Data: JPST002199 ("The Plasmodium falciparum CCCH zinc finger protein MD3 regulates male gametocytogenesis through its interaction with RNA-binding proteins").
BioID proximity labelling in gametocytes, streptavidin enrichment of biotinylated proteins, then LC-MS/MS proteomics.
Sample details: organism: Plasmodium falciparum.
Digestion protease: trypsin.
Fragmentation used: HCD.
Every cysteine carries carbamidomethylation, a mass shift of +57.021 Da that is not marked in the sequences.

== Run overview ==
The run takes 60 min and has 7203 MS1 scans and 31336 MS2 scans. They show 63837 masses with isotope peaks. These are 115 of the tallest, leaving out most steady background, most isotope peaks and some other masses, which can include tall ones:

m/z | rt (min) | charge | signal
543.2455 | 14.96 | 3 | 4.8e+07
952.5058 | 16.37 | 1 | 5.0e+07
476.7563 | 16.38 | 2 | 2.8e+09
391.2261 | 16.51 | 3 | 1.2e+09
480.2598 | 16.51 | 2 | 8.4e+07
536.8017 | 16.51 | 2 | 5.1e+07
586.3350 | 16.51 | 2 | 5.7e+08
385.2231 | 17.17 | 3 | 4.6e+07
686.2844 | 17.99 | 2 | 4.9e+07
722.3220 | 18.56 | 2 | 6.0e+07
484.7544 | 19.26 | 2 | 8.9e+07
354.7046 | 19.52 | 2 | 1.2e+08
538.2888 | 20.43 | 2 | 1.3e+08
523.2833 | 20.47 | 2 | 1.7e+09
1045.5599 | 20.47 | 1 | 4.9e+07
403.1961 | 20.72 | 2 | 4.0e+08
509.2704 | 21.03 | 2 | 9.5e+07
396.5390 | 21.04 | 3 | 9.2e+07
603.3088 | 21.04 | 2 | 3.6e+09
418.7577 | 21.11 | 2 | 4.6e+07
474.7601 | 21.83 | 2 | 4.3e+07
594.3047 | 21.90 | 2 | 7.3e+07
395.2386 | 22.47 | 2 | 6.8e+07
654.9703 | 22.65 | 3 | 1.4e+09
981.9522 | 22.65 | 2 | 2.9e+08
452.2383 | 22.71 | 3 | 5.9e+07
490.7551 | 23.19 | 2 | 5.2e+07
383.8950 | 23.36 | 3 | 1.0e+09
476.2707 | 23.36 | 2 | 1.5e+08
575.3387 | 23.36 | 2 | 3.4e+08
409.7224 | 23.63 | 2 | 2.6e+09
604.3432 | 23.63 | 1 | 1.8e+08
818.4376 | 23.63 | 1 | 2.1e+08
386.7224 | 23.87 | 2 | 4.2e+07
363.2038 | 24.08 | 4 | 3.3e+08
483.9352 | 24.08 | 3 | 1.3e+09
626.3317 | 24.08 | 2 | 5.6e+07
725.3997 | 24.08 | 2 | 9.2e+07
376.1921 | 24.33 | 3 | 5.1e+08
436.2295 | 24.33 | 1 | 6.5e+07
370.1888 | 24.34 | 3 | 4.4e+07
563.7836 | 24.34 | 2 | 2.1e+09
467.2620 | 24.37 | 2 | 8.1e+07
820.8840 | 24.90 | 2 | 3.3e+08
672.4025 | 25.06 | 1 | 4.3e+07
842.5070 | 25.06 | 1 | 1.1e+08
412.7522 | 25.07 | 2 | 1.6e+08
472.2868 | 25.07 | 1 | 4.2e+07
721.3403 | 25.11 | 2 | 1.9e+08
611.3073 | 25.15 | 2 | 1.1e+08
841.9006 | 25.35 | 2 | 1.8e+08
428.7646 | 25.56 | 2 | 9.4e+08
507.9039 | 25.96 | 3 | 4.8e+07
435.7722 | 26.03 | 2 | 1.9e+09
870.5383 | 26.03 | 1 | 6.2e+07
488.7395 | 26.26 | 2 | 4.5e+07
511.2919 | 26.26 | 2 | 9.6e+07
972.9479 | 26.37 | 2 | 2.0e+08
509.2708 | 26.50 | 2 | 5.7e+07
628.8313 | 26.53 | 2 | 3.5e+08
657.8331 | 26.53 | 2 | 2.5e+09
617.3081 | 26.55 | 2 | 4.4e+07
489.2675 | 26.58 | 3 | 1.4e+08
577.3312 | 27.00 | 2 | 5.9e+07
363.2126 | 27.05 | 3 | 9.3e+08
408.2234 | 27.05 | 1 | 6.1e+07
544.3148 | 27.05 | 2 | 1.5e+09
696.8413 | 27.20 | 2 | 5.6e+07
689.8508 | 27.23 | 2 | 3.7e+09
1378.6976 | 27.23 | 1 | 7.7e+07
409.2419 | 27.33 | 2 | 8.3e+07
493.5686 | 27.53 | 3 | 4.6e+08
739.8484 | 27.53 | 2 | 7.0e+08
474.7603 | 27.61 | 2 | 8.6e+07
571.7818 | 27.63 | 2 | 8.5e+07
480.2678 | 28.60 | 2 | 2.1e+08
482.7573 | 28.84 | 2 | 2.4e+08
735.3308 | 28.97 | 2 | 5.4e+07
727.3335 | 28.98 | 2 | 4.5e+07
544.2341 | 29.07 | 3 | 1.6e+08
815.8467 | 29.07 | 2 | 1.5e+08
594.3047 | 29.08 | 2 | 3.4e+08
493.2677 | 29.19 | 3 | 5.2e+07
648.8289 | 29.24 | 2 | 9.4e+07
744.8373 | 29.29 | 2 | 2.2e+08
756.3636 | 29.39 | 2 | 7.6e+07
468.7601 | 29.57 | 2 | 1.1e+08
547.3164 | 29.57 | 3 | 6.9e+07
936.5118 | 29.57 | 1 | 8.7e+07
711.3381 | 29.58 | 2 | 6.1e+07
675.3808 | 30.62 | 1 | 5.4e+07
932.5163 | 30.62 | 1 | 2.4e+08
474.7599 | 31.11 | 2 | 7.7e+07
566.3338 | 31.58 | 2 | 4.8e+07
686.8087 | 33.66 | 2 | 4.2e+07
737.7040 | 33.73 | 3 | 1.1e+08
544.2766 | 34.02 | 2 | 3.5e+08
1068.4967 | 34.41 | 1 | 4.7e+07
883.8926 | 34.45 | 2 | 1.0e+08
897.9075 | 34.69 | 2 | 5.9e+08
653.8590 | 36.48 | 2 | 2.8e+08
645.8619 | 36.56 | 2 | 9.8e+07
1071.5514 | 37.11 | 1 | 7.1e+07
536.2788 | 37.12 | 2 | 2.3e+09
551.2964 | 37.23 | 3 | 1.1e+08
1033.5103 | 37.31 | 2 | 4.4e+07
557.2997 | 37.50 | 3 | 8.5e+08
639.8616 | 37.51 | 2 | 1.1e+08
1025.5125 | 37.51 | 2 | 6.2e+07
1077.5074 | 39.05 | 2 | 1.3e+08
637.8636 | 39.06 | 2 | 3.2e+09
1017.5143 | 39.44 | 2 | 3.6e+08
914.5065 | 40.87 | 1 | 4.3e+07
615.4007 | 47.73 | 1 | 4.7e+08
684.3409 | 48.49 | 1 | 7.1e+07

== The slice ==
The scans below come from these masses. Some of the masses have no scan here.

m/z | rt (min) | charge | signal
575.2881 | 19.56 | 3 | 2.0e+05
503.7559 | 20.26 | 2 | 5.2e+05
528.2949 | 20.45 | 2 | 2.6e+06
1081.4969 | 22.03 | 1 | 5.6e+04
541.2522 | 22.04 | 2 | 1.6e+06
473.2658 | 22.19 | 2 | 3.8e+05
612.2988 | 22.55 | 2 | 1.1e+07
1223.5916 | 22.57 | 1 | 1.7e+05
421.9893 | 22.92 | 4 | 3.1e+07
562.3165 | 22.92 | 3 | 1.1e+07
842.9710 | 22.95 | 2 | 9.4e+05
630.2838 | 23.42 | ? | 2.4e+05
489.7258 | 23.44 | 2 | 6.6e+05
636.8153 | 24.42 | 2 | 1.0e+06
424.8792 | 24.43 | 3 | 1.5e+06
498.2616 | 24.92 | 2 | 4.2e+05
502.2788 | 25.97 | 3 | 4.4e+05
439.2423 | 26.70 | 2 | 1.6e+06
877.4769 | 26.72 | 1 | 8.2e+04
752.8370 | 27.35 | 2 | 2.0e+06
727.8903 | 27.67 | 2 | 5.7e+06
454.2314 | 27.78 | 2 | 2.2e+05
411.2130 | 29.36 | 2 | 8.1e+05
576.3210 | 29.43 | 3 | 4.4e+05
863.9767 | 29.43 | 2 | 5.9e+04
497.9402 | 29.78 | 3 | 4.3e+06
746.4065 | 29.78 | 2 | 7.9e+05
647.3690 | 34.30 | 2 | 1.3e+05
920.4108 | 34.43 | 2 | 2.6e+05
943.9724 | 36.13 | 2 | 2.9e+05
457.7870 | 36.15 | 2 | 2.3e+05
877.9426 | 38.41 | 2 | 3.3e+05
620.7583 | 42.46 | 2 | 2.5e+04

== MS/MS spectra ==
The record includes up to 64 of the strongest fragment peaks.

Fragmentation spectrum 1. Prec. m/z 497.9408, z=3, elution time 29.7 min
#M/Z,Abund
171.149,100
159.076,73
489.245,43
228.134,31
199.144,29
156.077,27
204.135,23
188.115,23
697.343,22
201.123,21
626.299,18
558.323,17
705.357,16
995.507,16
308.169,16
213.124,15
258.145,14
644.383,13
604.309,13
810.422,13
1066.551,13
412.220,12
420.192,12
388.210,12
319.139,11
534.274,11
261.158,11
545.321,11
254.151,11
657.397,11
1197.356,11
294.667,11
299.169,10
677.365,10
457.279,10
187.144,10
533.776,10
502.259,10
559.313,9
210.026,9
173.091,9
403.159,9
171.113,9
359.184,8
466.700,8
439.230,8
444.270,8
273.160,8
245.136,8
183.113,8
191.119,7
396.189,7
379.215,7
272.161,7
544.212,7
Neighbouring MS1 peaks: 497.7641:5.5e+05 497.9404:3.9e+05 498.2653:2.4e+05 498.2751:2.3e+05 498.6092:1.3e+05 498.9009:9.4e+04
Best hit: VVAGVANALAHK(ac)YH (prob. 99%)
Identified fragments:
y1: 156.077
a2: 171.149
b2: 199.144
VAG internal: 228.134
y2: 319.139
y3: 489.245
y9²⁺: 533.776
y9²⁺ M+1: 534.274
y4: 626.299
y5: 697.343
y6: 810.422
y8: 995.507
y9: 1066.551

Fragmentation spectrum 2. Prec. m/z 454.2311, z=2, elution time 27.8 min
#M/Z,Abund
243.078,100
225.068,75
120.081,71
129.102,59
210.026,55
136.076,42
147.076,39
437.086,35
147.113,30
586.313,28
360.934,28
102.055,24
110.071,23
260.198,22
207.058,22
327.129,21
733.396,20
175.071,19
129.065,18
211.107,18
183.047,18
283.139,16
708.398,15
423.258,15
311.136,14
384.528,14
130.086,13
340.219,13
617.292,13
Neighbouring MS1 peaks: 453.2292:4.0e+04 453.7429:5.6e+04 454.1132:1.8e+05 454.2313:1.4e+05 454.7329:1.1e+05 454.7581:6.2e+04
Best hit: SSFYYIK (prob. 98%)
Identified fragments:
imm(F): 120.081
y1-H2O: 129.102
y1-NH3: 130.086
imm(Y): 136.076
a2: 147.076
y1: 147.113
b2: 175.071
y2: 260.198
y3: 423.258
y4: 586.313
y5: 733.396

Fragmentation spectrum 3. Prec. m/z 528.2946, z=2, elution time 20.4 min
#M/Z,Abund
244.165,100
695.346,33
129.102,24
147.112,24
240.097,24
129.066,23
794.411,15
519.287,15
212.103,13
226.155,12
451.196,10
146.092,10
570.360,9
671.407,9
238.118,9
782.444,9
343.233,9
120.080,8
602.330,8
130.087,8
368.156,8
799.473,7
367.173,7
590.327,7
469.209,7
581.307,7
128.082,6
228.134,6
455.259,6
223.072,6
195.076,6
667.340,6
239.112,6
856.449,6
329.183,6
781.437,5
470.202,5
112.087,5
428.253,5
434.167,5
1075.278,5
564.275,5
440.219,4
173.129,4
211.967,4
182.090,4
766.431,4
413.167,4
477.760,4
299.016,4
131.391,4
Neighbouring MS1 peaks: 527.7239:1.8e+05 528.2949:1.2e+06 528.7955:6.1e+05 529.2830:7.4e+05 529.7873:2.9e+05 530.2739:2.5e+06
Best hit: QQQTLNVPK (prob. 99%)
Identified fragments:
y1-H2O: 129.102
y1-NH3: 130.087
y1: 147.112
y2-H2O: 226.155
LN internal: 228.134
b2-H2O: 239.112
b2-NH3: 240.097
y2: 244.165
TLN internal: 329.183
y3: 343.233
b3-H2O: 367.173
b3-NH3: 368.156
y8-H2O²⁺: 455.259
p-H2O²⁺: 519.287
y5: 570.360
b5-H2O: 581.307
y6: 671.407
b6-H2O: 695.346
y7-NH3: 782.444
b7-H2O: 794.411
y7: 799.473

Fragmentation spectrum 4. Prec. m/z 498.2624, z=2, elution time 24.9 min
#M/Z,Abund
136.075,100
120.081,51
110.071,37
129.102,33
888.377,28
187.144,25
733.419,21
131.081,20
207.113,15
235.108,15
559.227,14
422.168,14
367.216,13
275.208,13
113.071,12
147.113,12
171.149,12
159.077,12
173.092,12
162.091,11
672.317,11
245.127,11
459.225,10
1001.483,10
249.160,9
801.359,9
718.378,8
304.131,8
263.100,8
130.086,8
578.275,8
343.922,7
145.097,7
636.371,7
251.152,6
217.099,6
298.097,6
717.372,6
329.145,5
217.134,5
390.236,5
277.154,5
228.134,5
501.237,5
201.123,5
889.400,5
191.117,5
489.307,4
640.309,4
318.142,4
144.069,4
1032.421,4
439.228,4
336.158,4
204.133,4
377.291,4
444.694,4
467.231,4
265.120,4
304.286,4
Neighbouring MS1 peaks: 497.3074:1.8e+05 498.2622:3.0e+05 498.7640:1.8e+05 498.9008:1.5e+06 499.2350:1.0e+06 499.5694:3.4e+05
Best hit: FDPFVDKK (prob. 99%)
Identified fragments:
imm(F): 120.081
y1-H2O: 129.102
y1-NH3: 130.086
y1: 147.113
a2: 235.108
b2: 263.100
y2: 275.208
y6²⁺: 367.216
y3: 390.236
DPFV internal: 459.225
y4: 489.307
y5: 636.371
y6: 733.419

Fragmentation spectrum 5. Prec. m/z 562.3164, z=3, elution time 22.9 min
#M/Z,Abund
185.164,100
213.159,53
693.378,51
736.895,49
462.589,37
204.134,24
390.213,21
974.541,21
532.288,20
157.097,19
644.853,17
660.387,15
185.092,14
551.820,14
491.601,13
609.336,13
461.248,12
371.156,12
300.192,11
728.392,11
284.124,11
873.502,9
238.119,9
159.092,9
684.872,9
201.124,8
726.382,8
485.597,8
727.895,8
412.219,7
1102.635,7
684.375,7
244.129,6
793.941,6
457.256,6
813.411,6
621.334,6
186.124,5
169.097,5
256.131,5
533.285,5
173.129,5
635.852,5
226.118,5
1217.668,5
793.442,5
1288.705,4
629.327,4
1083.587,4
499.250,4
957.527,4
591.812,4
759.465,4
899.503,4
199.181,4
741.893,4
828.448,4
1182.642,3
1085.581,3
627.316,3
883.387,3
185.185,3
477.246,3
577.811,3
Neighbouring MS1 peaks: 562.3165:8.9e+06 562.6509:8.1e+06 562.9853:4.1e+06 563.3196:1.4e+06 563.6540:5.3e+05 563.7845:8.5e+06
Best hit: VLSPADKTNVKAAWGK (prob. 99%)
Identified fragments:
SP-CO internal: 157.097
imm(W): 159.092
PA internal: 169.097
LS-CO internal: 173.129
SP internal: 185.092
a2: 185.164
y2-H2O: 186.124
LS internal: 201.124
y2: 204.134
b2: 213.159
SPA-H2O internal: 238.119
DK internal: 244.129
SPA internal: 256.131
PAD internal: 284.124
b3: 300.192
SPAD internal: 371.156
y3: 390.213
PADK internal: 412.219
KAAW internal: 457.256
y4: 461.248
y13³⁺: 462.589
y14³⁺: 491.601
y5: 532.288
y10²⁺: 551.820
y11²⁺: 609.336
y12-H2O²⁺: 635.852
y12²⁺: 644.853
y6: 660.387
y13-H2O²⁺: 684.375
y13-NH3²⁺: 684.872
y13²⁺: 693.378
y14-H2O²⁺: 727.895
y14-NH3²⁺: 728.392
y14²⁺: 736.895
y15²⁺: 793.442
y15²⁺ M+1: 793.941
y8: 873.502
y9: 974.541
y10: 1102.635
y11: 1217.668
y12: 1288.705

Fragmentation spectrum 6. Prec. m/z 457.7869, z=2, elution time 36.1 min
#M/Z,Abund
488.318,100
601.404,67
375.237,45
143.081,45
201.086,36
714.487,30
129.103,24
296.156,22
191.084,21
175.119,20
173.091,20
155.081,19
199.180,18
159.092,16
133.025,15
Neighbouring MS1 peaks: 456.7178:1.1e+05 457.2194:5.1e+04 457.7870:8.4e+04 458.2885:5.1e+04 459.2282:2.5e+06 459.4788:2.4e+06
Best hit: EALILSLR (prob. 98%)
Identified fragments:
a2: 173.091
y1: 175.119
b2: 201.086
b3-H2O: 296.156
y3: 375.237
y4: 488.318
y5: 601.404
y6: 714.487

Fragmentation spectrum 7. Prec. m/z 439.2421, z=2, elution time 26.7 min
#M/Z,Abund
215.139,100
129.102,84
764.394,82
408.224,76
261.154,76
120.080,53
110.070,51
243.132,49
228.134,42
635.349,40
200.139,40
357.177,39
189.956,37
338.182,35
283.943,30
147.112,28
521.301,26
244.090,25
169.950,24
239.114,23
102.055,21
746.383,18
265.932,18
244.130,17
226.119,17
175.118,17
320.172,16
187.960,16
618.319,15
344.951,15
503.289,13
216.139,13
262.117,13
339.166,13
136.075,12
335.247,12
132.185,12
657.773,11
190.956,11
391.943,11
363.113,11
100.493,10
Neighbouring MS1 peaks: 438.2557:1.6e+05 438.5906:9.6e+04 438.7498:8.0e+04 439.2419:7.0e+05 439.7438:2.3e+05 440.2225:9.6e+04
Best hit: IENIFNK (prob. 99%)
Identified fragments:
imm(E): 102.055
imm(F): 120.080
y1-H2O: 129.102
y1: 147.112
NI-CO internal: 200.139
a2: 215.139
NI internal: 228.134
b2: 243.132
EN internal: 244.090
y2-NH3: 244.130
y2: 261.154
FN internal: 262.117
b3-H2O: 339.166
b3: 357.177
y3: 408.224
y4: 521.301
y5-NH3: 618.319
y5: 635.349
y6-H2O: 746.383
y6: 764.394

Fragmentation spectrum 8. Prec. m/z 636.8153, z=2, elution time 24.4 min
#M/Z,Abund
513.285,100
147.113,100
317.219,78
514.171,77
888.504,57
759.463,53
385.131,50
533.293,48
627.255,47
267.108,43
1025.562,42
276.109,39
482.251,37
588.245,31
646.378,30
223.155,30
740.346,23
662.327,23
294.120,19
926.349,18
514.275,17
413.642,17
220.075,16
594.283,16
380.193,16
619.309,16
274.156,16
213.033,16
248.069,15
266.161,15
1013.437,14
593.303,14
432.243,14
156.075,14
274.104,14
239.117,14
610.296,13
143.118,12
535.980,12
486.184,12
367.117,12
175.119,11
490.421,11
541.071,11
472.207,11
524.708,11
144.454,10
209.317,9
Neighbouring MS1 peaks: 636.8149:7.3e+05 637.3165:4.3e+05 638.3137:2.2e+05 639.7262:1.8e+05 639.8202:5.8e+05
Best hit: SCHELITDGLK (prob. 99%)
Identified fragments:
y1: 147.113
a2: 220.075
b2: 248.069
HE internal: 267.108
TDG internal: 274.104
y3: 317.219
b3-H2O: 367.117
HEL internal: 380.193
b3: 385.131
y4: 432.243
y9²⁺: 513.285
b4: 514.171
y5: 533.293
y10²⁺: 593.303
b5: 627.255
y6: 646.378
b6: 740.346
y7: 759.463
y8: 888.504
b9: 1013.437
y9: 1025.562

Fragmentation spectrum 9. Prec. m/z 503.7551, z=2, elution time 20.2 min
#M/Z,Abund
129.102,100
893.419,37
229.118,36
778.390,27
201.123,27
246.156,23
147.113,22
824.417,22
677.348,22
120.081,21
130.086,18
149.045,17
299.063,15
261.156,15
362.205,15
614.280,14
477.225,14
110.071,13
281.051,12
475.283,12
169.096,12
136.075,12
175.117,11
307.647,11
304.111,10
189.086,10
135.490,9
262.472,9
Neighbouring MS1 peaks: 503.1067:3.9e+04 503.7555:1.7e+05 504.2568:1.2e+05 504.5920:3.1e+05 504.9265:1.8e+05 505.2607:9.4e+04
Best hit: IDTSDLTNK (prob. 99%)
Identified fragments:
y1-H2O: 129.102
y1-NH3: 130.086
y1: 147.113
TS internal: 189.086
a2: 201.123
b2: 229.118
y2: 261.156
y3: 362.205
y4: 475.283
y6: 677.348
y7: 778.390
y8: 893.419

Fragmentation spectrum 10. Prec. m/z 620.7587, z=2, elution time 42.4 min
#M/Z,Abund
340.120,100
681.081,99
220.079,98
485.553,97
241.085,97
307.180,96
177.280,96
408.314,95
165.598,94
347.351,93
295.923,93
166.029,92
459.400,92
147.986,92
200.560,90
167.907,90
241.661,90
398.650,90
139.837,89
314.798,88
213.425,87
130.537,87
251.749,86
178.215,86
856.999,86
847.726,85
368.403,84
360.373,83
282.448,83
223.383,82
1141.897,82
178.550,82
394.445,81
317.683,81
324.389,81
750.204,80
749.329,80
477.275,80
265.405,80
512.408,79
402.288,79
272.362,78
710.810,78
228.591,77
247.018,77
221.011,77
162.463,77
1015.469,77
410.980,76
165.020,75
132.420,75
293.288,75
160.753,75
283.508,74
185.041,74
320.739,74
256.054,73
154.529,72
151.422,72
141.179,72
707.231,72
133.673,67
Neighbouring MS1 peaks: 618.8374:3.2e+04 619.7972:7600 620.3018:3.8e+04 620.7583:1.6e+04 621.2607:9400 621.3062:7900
Best hit: not identified

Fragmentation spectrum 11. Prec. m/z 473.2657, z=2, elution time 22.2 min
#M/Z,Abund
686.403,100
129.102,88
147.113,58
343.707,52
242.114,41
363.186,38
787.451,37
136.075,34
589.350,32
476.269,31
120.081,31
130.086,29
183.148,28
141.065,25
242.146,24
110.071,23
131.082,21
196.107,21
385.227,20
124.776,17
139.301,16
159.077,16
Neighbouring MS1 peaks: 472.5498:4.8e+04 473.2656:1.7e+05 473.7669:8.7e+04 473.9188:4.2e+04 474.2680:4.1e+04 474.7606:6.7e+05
Best hit: GTTPILSEK (prob. 99%)
Identified fragments:
y1-H2O: 129.102
y1-NH3: 130.086
a2: 131.082
b2-H2O: 141.065
y1: 147.113
b2: 159.077
b3-H2O: 242.114
y6²⁺: 343.707
y3: 363.186
y7-H2O²⁺: 385.227
y4: 476.269
y5: 589.350
y6: 686.403
y7: 787.451

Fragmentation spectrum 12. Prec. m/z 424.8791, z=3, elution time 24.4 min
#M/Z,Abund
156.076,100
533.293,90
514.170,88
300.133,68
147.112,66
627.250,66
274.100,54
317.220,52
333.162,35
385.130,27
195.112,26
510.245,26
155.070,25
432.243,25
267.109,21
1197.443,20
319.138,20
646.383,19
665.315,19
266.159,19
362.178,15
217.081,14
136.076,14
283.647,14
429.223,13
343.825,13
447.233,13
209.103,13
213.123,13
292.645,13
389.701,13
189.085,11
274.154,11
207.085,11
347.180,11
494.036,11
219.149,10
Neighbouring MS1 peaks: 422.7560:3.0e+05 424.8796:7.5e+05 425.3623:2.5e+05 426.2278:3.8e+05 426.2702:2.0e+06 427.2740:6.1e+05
The same neutral mass as scan 8, at another charge and at about the same time. Recurring here: scan 8's b3, b4, b5, y1, y3, y4, y5 and y6.
Best hit: SCHELITDGLK (prob. 99%)
Identified fragments:
y1: 147.112
TD-CO internal: 189.085
TD internal: 217.081
HE internal: 267.109
TDG internal: 274.100
y3: 317.220
b3: 385.130
y4: 432.243
b4: 514.170
y5: 533.293
b5: 627.250
y6: 646.383

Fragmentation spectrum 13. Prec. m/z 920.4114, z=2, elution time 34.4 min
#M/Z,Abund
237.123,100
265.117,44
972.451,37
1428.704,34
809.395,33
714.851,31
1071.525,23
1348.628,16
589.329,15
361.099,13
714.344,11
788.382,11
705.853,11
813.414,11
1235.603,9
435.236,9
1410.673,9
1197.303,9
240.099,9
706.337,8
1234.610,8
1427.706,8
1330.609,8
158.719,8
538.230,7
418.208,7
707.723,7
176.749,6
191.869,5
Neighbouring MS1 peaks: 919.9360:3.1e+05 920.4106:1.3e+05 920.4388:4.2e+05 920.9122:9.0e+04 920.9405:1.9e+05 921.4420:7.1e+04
Best hit: MSCLNYVYPYNPYR (prob. 90%)
Identified fragments:
b3-H2O: 361.099
y3-NH3: 418.208
y3: 435.236
YPYN internal: 538.230
y6: 809.395
y7: 972.451
y8: 1071.525
y10: 1348.628

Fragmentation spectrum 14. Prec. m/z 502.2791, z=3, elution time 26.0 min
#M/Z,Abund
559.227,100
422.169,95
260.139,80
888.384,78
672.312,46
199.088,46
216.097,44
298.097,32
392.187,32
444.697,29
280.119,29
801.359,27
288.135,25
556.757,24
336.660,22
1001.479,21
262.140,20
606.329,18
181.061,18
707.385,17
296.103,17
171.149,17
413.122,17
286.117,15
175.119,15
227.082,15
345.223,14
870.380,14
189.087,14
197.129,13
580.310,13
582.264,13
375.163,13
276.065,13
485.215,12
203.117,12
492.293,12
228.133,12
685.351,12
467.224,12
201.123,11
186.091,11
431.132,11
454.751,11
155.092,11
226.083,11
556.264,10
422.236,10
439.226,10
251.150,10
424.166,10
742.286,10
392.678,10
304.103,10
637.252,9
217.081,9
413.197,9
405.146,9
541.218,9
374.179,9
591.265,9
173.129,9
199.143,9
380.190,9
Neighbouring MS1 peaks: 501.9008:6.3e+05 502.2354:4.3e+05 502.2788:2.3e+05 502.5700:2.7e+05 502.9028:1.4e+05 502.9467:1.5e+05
Best hit: LQNKNSLTNFAVR (prob. 90%)
Identified fragments:
y1: 175.119
y3: 345.223
y4: 492.293
b5-H2O: 580.310
y5: 606.329
b6: 685.351
y6: 707.385

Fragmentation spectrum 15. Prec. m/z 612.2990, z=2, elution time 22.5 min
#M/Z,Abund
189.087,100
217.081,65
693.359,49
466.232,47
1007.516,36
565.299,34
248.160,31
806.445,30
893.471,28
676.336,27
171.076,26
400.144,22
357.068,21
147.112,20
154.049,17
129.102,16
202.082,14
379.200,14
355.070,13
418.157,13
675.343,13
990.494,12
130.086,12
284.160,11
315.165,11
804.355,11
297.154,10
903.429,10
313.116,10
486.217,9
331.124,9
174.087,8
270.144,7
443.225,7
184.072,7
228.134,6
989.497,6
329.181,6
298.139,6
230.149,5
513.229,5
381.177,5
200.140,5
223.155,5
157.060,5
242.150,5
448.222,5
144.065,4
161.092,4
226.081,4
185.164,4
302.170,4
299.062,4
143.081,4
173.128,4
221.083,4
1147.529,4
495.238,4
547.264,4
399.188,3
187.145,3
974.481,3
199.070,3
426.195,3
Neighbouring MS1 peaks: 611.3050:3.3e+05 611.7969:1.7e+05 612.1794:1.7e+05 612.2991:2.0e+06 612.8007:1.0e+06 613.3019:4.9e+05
Best hit: SENSIQVSMTK (prob. 99%)
Identified fragments:
y1-H2O: 129.102
y1-NH3: 130.086
y1: 147.112
NS-CO internal: 174.087
NS-H2O internal: 184.072
a2: 189.087
b2-H2O: 199.070
QV-CO internal: 200.140
NS internal: 202.082
b2: 217.081
QV internal: 228.134
y2-H2O: 230.149
IQ internal: 242.150
y2: 248.160
NSI-H2O internal: 297.154
b3-H2O: 313.116
NSI internal: 315.165
SIQ internal: 329.181
b3: 331.124
y3: 379.200
b4-H2O: 400.144
b4: 418.157
NSIQ internal: 443.225
y4-H2O: 448.222
y4: 466.232
b5-H2O: 513.229
y5: 565.299
y6-H2O: 675.343
y6-NH3: 676.336
y6: 693.359
y7: 806.445
y8: 893.471
y9-H2O: 989.497
y9-NH3: 990.494
y9: 1007.516

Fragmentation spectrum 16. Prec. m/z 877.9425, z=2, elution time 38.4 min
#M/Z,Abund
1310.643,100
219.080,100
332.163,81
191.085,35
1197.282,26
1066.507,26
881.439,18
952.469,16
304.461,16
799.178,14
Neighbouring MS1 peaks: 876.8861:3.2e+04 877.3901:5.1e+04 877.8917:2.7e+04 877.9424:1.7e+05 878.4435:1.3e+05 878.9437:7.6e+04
Best hit: SMIIPFNATVEQYNK (prob. 90%)
Identified fragments:
a2: 191.085
b2: 219.080
b3: 332.163
y7: 881.439
y8: 952.469
y9: 1066.507
y11: 1310.643

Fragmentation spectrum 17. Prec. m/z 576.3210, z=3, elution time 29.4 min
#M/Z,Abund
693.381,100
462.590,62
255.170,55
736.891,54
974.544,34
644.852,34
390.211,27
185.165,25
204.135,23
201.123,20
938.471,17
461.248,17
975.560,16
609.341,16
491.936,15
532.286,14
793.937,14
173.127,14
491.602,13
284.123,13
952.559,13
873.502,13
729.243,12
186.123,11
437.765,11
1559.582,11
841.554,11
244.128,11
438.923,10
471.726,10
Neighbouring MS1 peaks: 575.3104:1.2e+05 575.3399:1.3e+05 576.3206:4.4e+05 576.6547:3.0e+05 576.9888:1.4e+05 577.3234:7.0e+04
Relative to scan 5, this peptide measures about 42.01 Da heavier. The peaks in common include scan 5's y8, y9, y11²⁺, y12²⁺, y13²⁺, y13³⁺, y14²⁺ and y14³⁺. Moved by the same mass: scan 5's b2 to 255.170.
Best hit: (ac)-VLSPADKTNVKAAWGK (prob. 99%)
Identified fragments:
LS-CO internal: 173.127
y2-H2O: 186.123
LS internal: 201.123
y2: 204.135
DK internal: 244.128
b2: 255.170
PAD internal: 284.123
y3: 390.211
y4: 461.248
y13³⁺: 462.590
y14³⁺: 491.602
y14³⁺ M+1: 491.936
y5: 532.286
y11²⁺: 609.341
y12²⁺: 644.852
y13²⁺: 693.381
y14²⁺: 736.891
y8: 873.502
y9: 974.544

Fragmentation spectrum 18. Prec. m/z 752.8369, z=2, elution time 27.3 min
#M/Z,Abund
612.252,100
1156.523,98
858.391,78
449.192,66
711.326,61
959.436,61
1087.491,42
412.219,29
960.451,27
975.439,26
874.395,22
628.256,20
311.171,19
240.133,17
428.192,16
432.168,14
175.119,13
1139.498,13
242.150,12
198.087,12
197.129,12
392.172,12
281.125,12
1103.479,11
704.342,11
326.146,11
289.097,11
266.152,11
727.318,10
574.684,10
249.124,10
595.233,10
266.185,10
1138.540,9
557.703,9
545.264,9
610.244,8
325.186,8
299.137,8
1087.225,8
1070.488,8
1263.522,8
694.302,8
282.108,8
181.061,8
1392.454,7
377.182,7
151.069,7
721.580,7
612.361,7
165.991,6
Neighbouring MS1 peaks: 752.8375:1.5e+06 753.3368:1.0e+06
Best hit: no confident match

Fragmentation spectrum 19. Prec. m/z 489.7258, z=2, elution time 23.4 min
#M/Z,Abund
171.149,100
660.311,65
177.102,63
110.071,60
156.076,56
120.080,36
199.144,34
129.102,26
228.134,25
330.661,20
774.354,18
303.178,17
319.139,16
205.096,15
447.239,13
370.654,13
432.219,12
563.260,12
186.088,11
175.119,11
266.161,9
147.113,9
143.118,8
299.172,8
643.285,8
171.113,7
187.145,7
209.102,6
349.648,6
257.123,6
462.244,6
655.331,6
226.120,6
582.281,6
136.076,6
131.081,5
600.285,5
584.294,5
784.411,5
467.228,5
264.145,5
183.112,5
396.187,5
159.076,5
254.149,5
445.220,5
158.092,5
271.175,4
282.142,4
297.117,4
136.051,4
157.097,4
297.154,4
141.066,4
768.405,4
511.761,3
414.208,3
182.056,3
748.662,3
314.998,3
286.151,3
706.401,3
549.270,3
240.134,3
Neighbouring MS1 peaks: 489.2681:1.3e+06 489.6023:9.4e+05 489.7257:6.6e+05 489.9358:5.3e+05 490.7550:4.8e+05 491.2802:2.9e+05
Best hit: GFNPMEQR (prob. 99%)
Identified fragments:
imm(F): 120.080
y1-NH3: 158.092
y1: 175.119
a2: 177.102
b2: 205.096
y2-NH3: 286.151
y2: 303.178
b3: 319.139
y5²⁺: 330.661
y3-H2O: 414.208
y3: 432.219
y4: 563.260
y5-NH3: 643.285
y5: 660.311
y6: 774.354

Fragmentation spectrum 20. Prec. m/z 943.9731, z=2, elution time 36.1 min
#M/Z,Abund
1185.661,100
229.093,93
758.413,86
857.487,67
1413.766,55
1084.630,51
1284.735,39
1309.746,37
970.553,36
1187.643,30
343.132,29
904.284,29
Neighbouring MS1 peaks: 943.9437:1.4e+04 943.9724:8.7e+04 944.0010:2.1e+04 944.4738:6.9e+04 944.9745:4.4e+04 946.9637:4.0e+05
Best hit: NNNMEVTNLVVENIQR (prob. 99%)
Identified fragments:
b2: 229.093
b3: 343.132
y6: 758.413
y7: 857.487
y8: 970.553
y9: 1084.630
y10: 1185.661
y11: 1284.735
y12: 1413.766

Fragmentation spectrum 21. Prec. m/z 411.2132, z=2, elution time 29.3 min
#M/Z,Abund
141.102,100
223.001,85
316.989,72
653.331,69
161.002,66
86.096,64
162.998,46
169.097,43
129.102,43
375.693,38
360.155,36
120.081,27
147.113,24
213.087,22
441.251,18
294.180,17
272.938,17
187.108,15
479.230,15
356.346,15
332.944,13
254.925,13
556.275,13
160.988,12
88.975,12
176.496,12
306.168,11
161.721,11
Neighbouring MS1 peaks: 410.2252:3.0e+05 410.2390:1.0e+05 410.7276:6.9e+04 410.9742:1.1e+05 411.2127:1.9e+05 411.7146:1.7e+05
Best hit: APPDFFK (prob. 99%)
Identified fragments:
imm(F): 120.081
y1-H2O: 129.102
a2: 141.102
y1: 147.113
b2: 169.097
y2: 294.180
PDF internal: 360.155
y6²⁺: 375.693
y3: 441.251
y4: 556.275
y5: 653.331

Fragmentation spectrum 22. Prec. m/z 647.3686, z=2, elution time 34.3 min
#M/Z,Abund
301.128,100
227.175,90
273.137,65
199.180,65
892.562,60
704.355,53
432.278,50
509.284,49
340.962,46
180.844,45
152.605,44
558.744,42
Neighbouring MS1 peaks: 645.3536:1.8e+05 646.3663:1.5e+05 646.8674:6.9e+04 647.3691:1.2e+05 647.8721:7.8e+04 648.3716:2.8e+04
Best hit: NWTPLHIAITK (prob. 90%)
Identified fragments:
a2: 273.137
b2: 301.128
y4: 432.278
y8: 892.562

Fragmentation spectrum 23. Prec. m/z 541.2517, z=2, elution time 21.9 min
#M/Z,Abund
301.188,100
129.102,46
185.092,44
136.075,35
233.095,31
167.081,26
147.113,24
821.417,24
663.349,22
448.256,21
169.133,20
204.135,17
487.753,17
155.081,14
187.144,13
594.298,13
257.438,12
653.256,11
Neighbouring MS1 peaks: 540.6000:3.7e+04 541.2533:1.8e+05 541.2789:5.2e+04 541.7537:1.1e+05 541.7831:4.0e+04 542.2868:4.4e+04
Best hit: EMSATNFPGK (prob. 99%)
Identified fragments:
y1-H2O: 129.102
y1: 147.113
PG internal: 155.081
y2: 204.135
a2: 233.095
y3: 301.188
y4: 448.256
y6: 663.349
y8: 821.417

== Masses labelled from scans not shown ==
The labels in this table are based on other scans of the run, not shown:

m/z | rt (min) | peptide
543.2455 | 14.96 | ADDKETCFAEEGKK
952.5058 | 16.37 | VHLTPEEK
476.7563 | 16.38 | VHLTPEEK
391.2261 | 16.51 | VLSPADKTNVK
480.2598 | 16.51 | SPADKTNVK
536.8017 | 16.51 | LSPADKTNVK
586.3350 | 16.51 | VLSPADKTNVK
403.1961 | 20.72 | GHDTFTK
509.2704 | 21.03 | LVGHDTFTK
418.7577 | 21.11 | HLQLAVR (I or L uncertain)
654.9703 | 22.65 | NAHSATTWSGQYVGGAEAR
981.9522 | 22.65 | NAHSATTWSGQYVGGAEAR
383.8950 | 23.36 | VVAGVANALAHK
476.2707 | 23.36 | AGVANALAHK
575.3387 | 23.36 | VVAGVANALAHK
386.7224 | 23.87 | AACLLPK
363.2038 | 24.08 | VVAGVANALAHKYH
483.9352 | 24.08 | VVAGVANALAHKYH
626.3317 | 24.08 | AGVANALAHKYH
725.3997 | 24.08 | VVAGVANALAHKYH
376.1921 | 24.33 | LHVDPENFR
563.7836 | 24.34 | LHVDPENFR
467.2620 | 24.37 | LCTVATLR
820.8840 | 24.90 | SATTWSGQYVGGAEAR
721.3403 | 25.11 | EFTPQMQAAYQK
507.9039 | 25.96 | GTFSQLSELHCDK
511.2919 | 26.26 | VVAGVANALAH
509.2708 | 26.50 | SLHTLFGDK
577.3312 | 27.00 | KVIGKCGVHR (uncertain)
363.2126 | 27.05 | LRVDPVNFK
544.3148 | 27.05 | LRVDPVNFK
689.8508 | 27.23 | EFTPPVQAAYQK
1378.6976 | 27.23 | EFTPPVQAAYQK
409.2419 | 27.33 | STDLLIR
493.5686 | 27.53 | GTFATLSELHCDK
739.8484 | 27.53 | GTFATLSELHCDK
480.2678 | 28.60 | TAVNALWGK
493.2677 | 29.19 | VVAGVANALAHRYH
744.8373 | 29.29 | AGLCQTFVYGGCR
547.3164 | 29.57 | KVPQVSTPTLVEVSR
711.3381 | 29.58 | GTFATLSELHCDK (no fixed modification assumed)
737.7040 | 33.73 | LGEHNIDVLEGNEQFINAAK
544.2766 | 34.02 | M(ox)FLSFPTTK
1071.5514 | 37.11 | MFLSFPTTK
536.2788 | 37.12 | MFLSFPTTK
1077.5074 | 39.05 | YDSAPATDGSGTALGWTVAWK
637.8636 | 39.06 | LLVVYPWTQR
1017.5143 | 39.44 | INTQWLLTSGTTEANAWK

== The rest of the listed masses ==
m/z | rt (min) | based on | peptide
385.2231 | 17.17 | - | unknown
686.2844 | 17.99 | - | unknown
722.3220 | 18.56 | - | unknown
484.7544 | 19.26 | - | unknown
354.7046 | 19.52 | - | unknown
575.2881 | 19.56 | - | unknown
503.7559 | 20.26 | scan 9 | IDTSDLTNK
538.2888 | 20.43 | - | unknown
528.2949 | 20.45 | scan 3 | QQQTLNVPK
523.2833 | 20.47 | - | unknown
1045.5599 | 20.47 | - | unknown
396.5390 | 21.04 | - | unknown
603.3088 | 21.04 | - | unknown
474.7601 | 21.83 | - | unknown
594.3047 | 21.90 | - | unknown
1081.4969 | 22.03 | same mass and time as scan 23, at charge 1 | EMSATNFPGK
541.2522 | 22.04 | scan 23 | EMSATNFPGK
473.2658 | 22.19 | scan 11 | GTTPILSEK
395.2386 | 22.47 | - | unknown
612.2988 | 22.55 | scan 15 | SENSIQVSMTK
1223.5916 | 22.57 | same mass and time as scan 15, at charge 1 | SENSIQVSMTK
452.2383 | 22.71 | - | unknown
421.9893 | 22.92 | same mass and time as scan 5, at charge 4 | VLSPADKTNVKAAWGK
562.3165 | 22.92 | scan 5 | VLSPADKTNVKAAWGK
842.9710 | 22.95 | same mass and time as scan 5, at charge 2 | VLSPADKTNVKAAWGK
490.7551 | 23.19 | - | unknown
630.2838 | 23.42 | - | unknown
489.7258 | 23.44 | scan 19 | GFNPMEQR
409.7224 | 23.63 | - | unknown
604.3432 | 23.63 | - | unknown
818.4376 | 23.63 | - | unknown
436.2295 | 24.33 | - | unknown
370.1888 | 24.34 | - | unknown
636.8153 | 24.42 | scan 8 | SCHELITDGLK
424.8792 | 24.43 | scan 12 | SCHELITDGLK
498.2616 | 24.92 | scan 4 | FDPFVDKK
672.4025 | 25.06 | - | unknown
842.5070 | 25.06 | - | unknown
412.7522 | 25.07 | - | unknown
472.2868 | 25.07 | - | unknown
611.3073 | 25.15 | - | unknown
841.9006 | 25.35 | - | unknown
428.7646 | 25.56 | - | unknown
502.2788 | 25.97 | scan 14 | LQNKNSLTNFAVR
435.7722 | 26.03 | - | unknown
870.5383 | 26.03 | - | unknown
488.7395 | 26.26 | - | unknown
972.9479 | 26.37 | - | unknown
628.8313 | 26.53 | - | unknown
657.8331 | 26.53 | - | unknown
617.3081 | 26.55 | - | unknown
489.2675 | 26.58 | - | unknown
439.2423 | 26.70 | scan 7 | IENIFNK
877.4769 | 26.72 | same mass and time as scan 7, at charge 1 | IENIFNK
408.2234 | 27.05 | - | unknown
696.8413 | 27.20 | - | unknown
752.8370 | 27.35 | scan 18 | unknown
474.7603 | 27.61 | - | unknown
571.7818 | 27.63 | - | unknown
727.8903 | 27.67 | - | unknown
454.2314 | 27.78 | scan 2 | SSFYYIK
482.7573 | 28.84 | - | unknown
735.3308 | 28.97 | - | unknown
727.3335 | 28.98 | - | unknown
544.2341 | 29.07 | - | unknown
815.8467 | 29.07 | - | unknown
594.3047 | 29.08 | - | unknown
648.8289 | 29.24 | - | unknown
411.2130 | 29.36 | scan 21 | APPDFFK
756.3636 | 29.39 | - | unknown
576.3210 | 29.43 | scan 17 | (ac)-VLSPADKTNVKAAWGK
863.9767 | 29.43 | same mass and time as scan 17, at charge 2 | (ac)-VLSPADKTNVKAAWGK
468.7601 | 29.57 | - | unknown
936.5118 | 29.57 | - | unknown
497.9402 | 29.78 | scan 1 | VVAGVANALAHK(ac)YH
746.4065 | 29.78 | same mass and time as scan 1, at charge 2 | VVAGVANALAHK(ac)YH
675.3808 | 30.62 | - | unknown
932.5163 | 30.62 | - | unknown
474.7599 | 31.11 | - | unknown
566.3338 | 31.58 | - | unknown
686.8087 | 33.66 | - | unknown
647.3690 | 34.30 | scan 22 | NWTPLHIAITK
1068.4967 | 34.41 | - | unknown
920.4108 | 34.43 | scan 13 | MSCLNYVYPYNPYR
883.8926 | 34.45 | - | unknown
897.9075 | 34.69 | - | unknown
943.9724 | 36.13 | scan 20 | NNNMEVTNLVVENIQR
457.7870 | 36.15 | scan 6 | EALILSLR
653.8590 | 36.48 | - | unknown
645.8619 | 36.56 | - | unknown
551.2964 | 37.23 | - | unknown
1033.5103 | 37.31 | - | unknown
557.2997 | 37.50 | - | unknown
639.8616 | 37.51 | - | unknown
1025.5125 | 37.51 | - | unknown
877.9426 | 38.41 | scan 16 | SMIIPFNATVEQYNK
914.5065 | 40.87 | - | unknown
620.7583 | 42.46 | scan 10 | unknown
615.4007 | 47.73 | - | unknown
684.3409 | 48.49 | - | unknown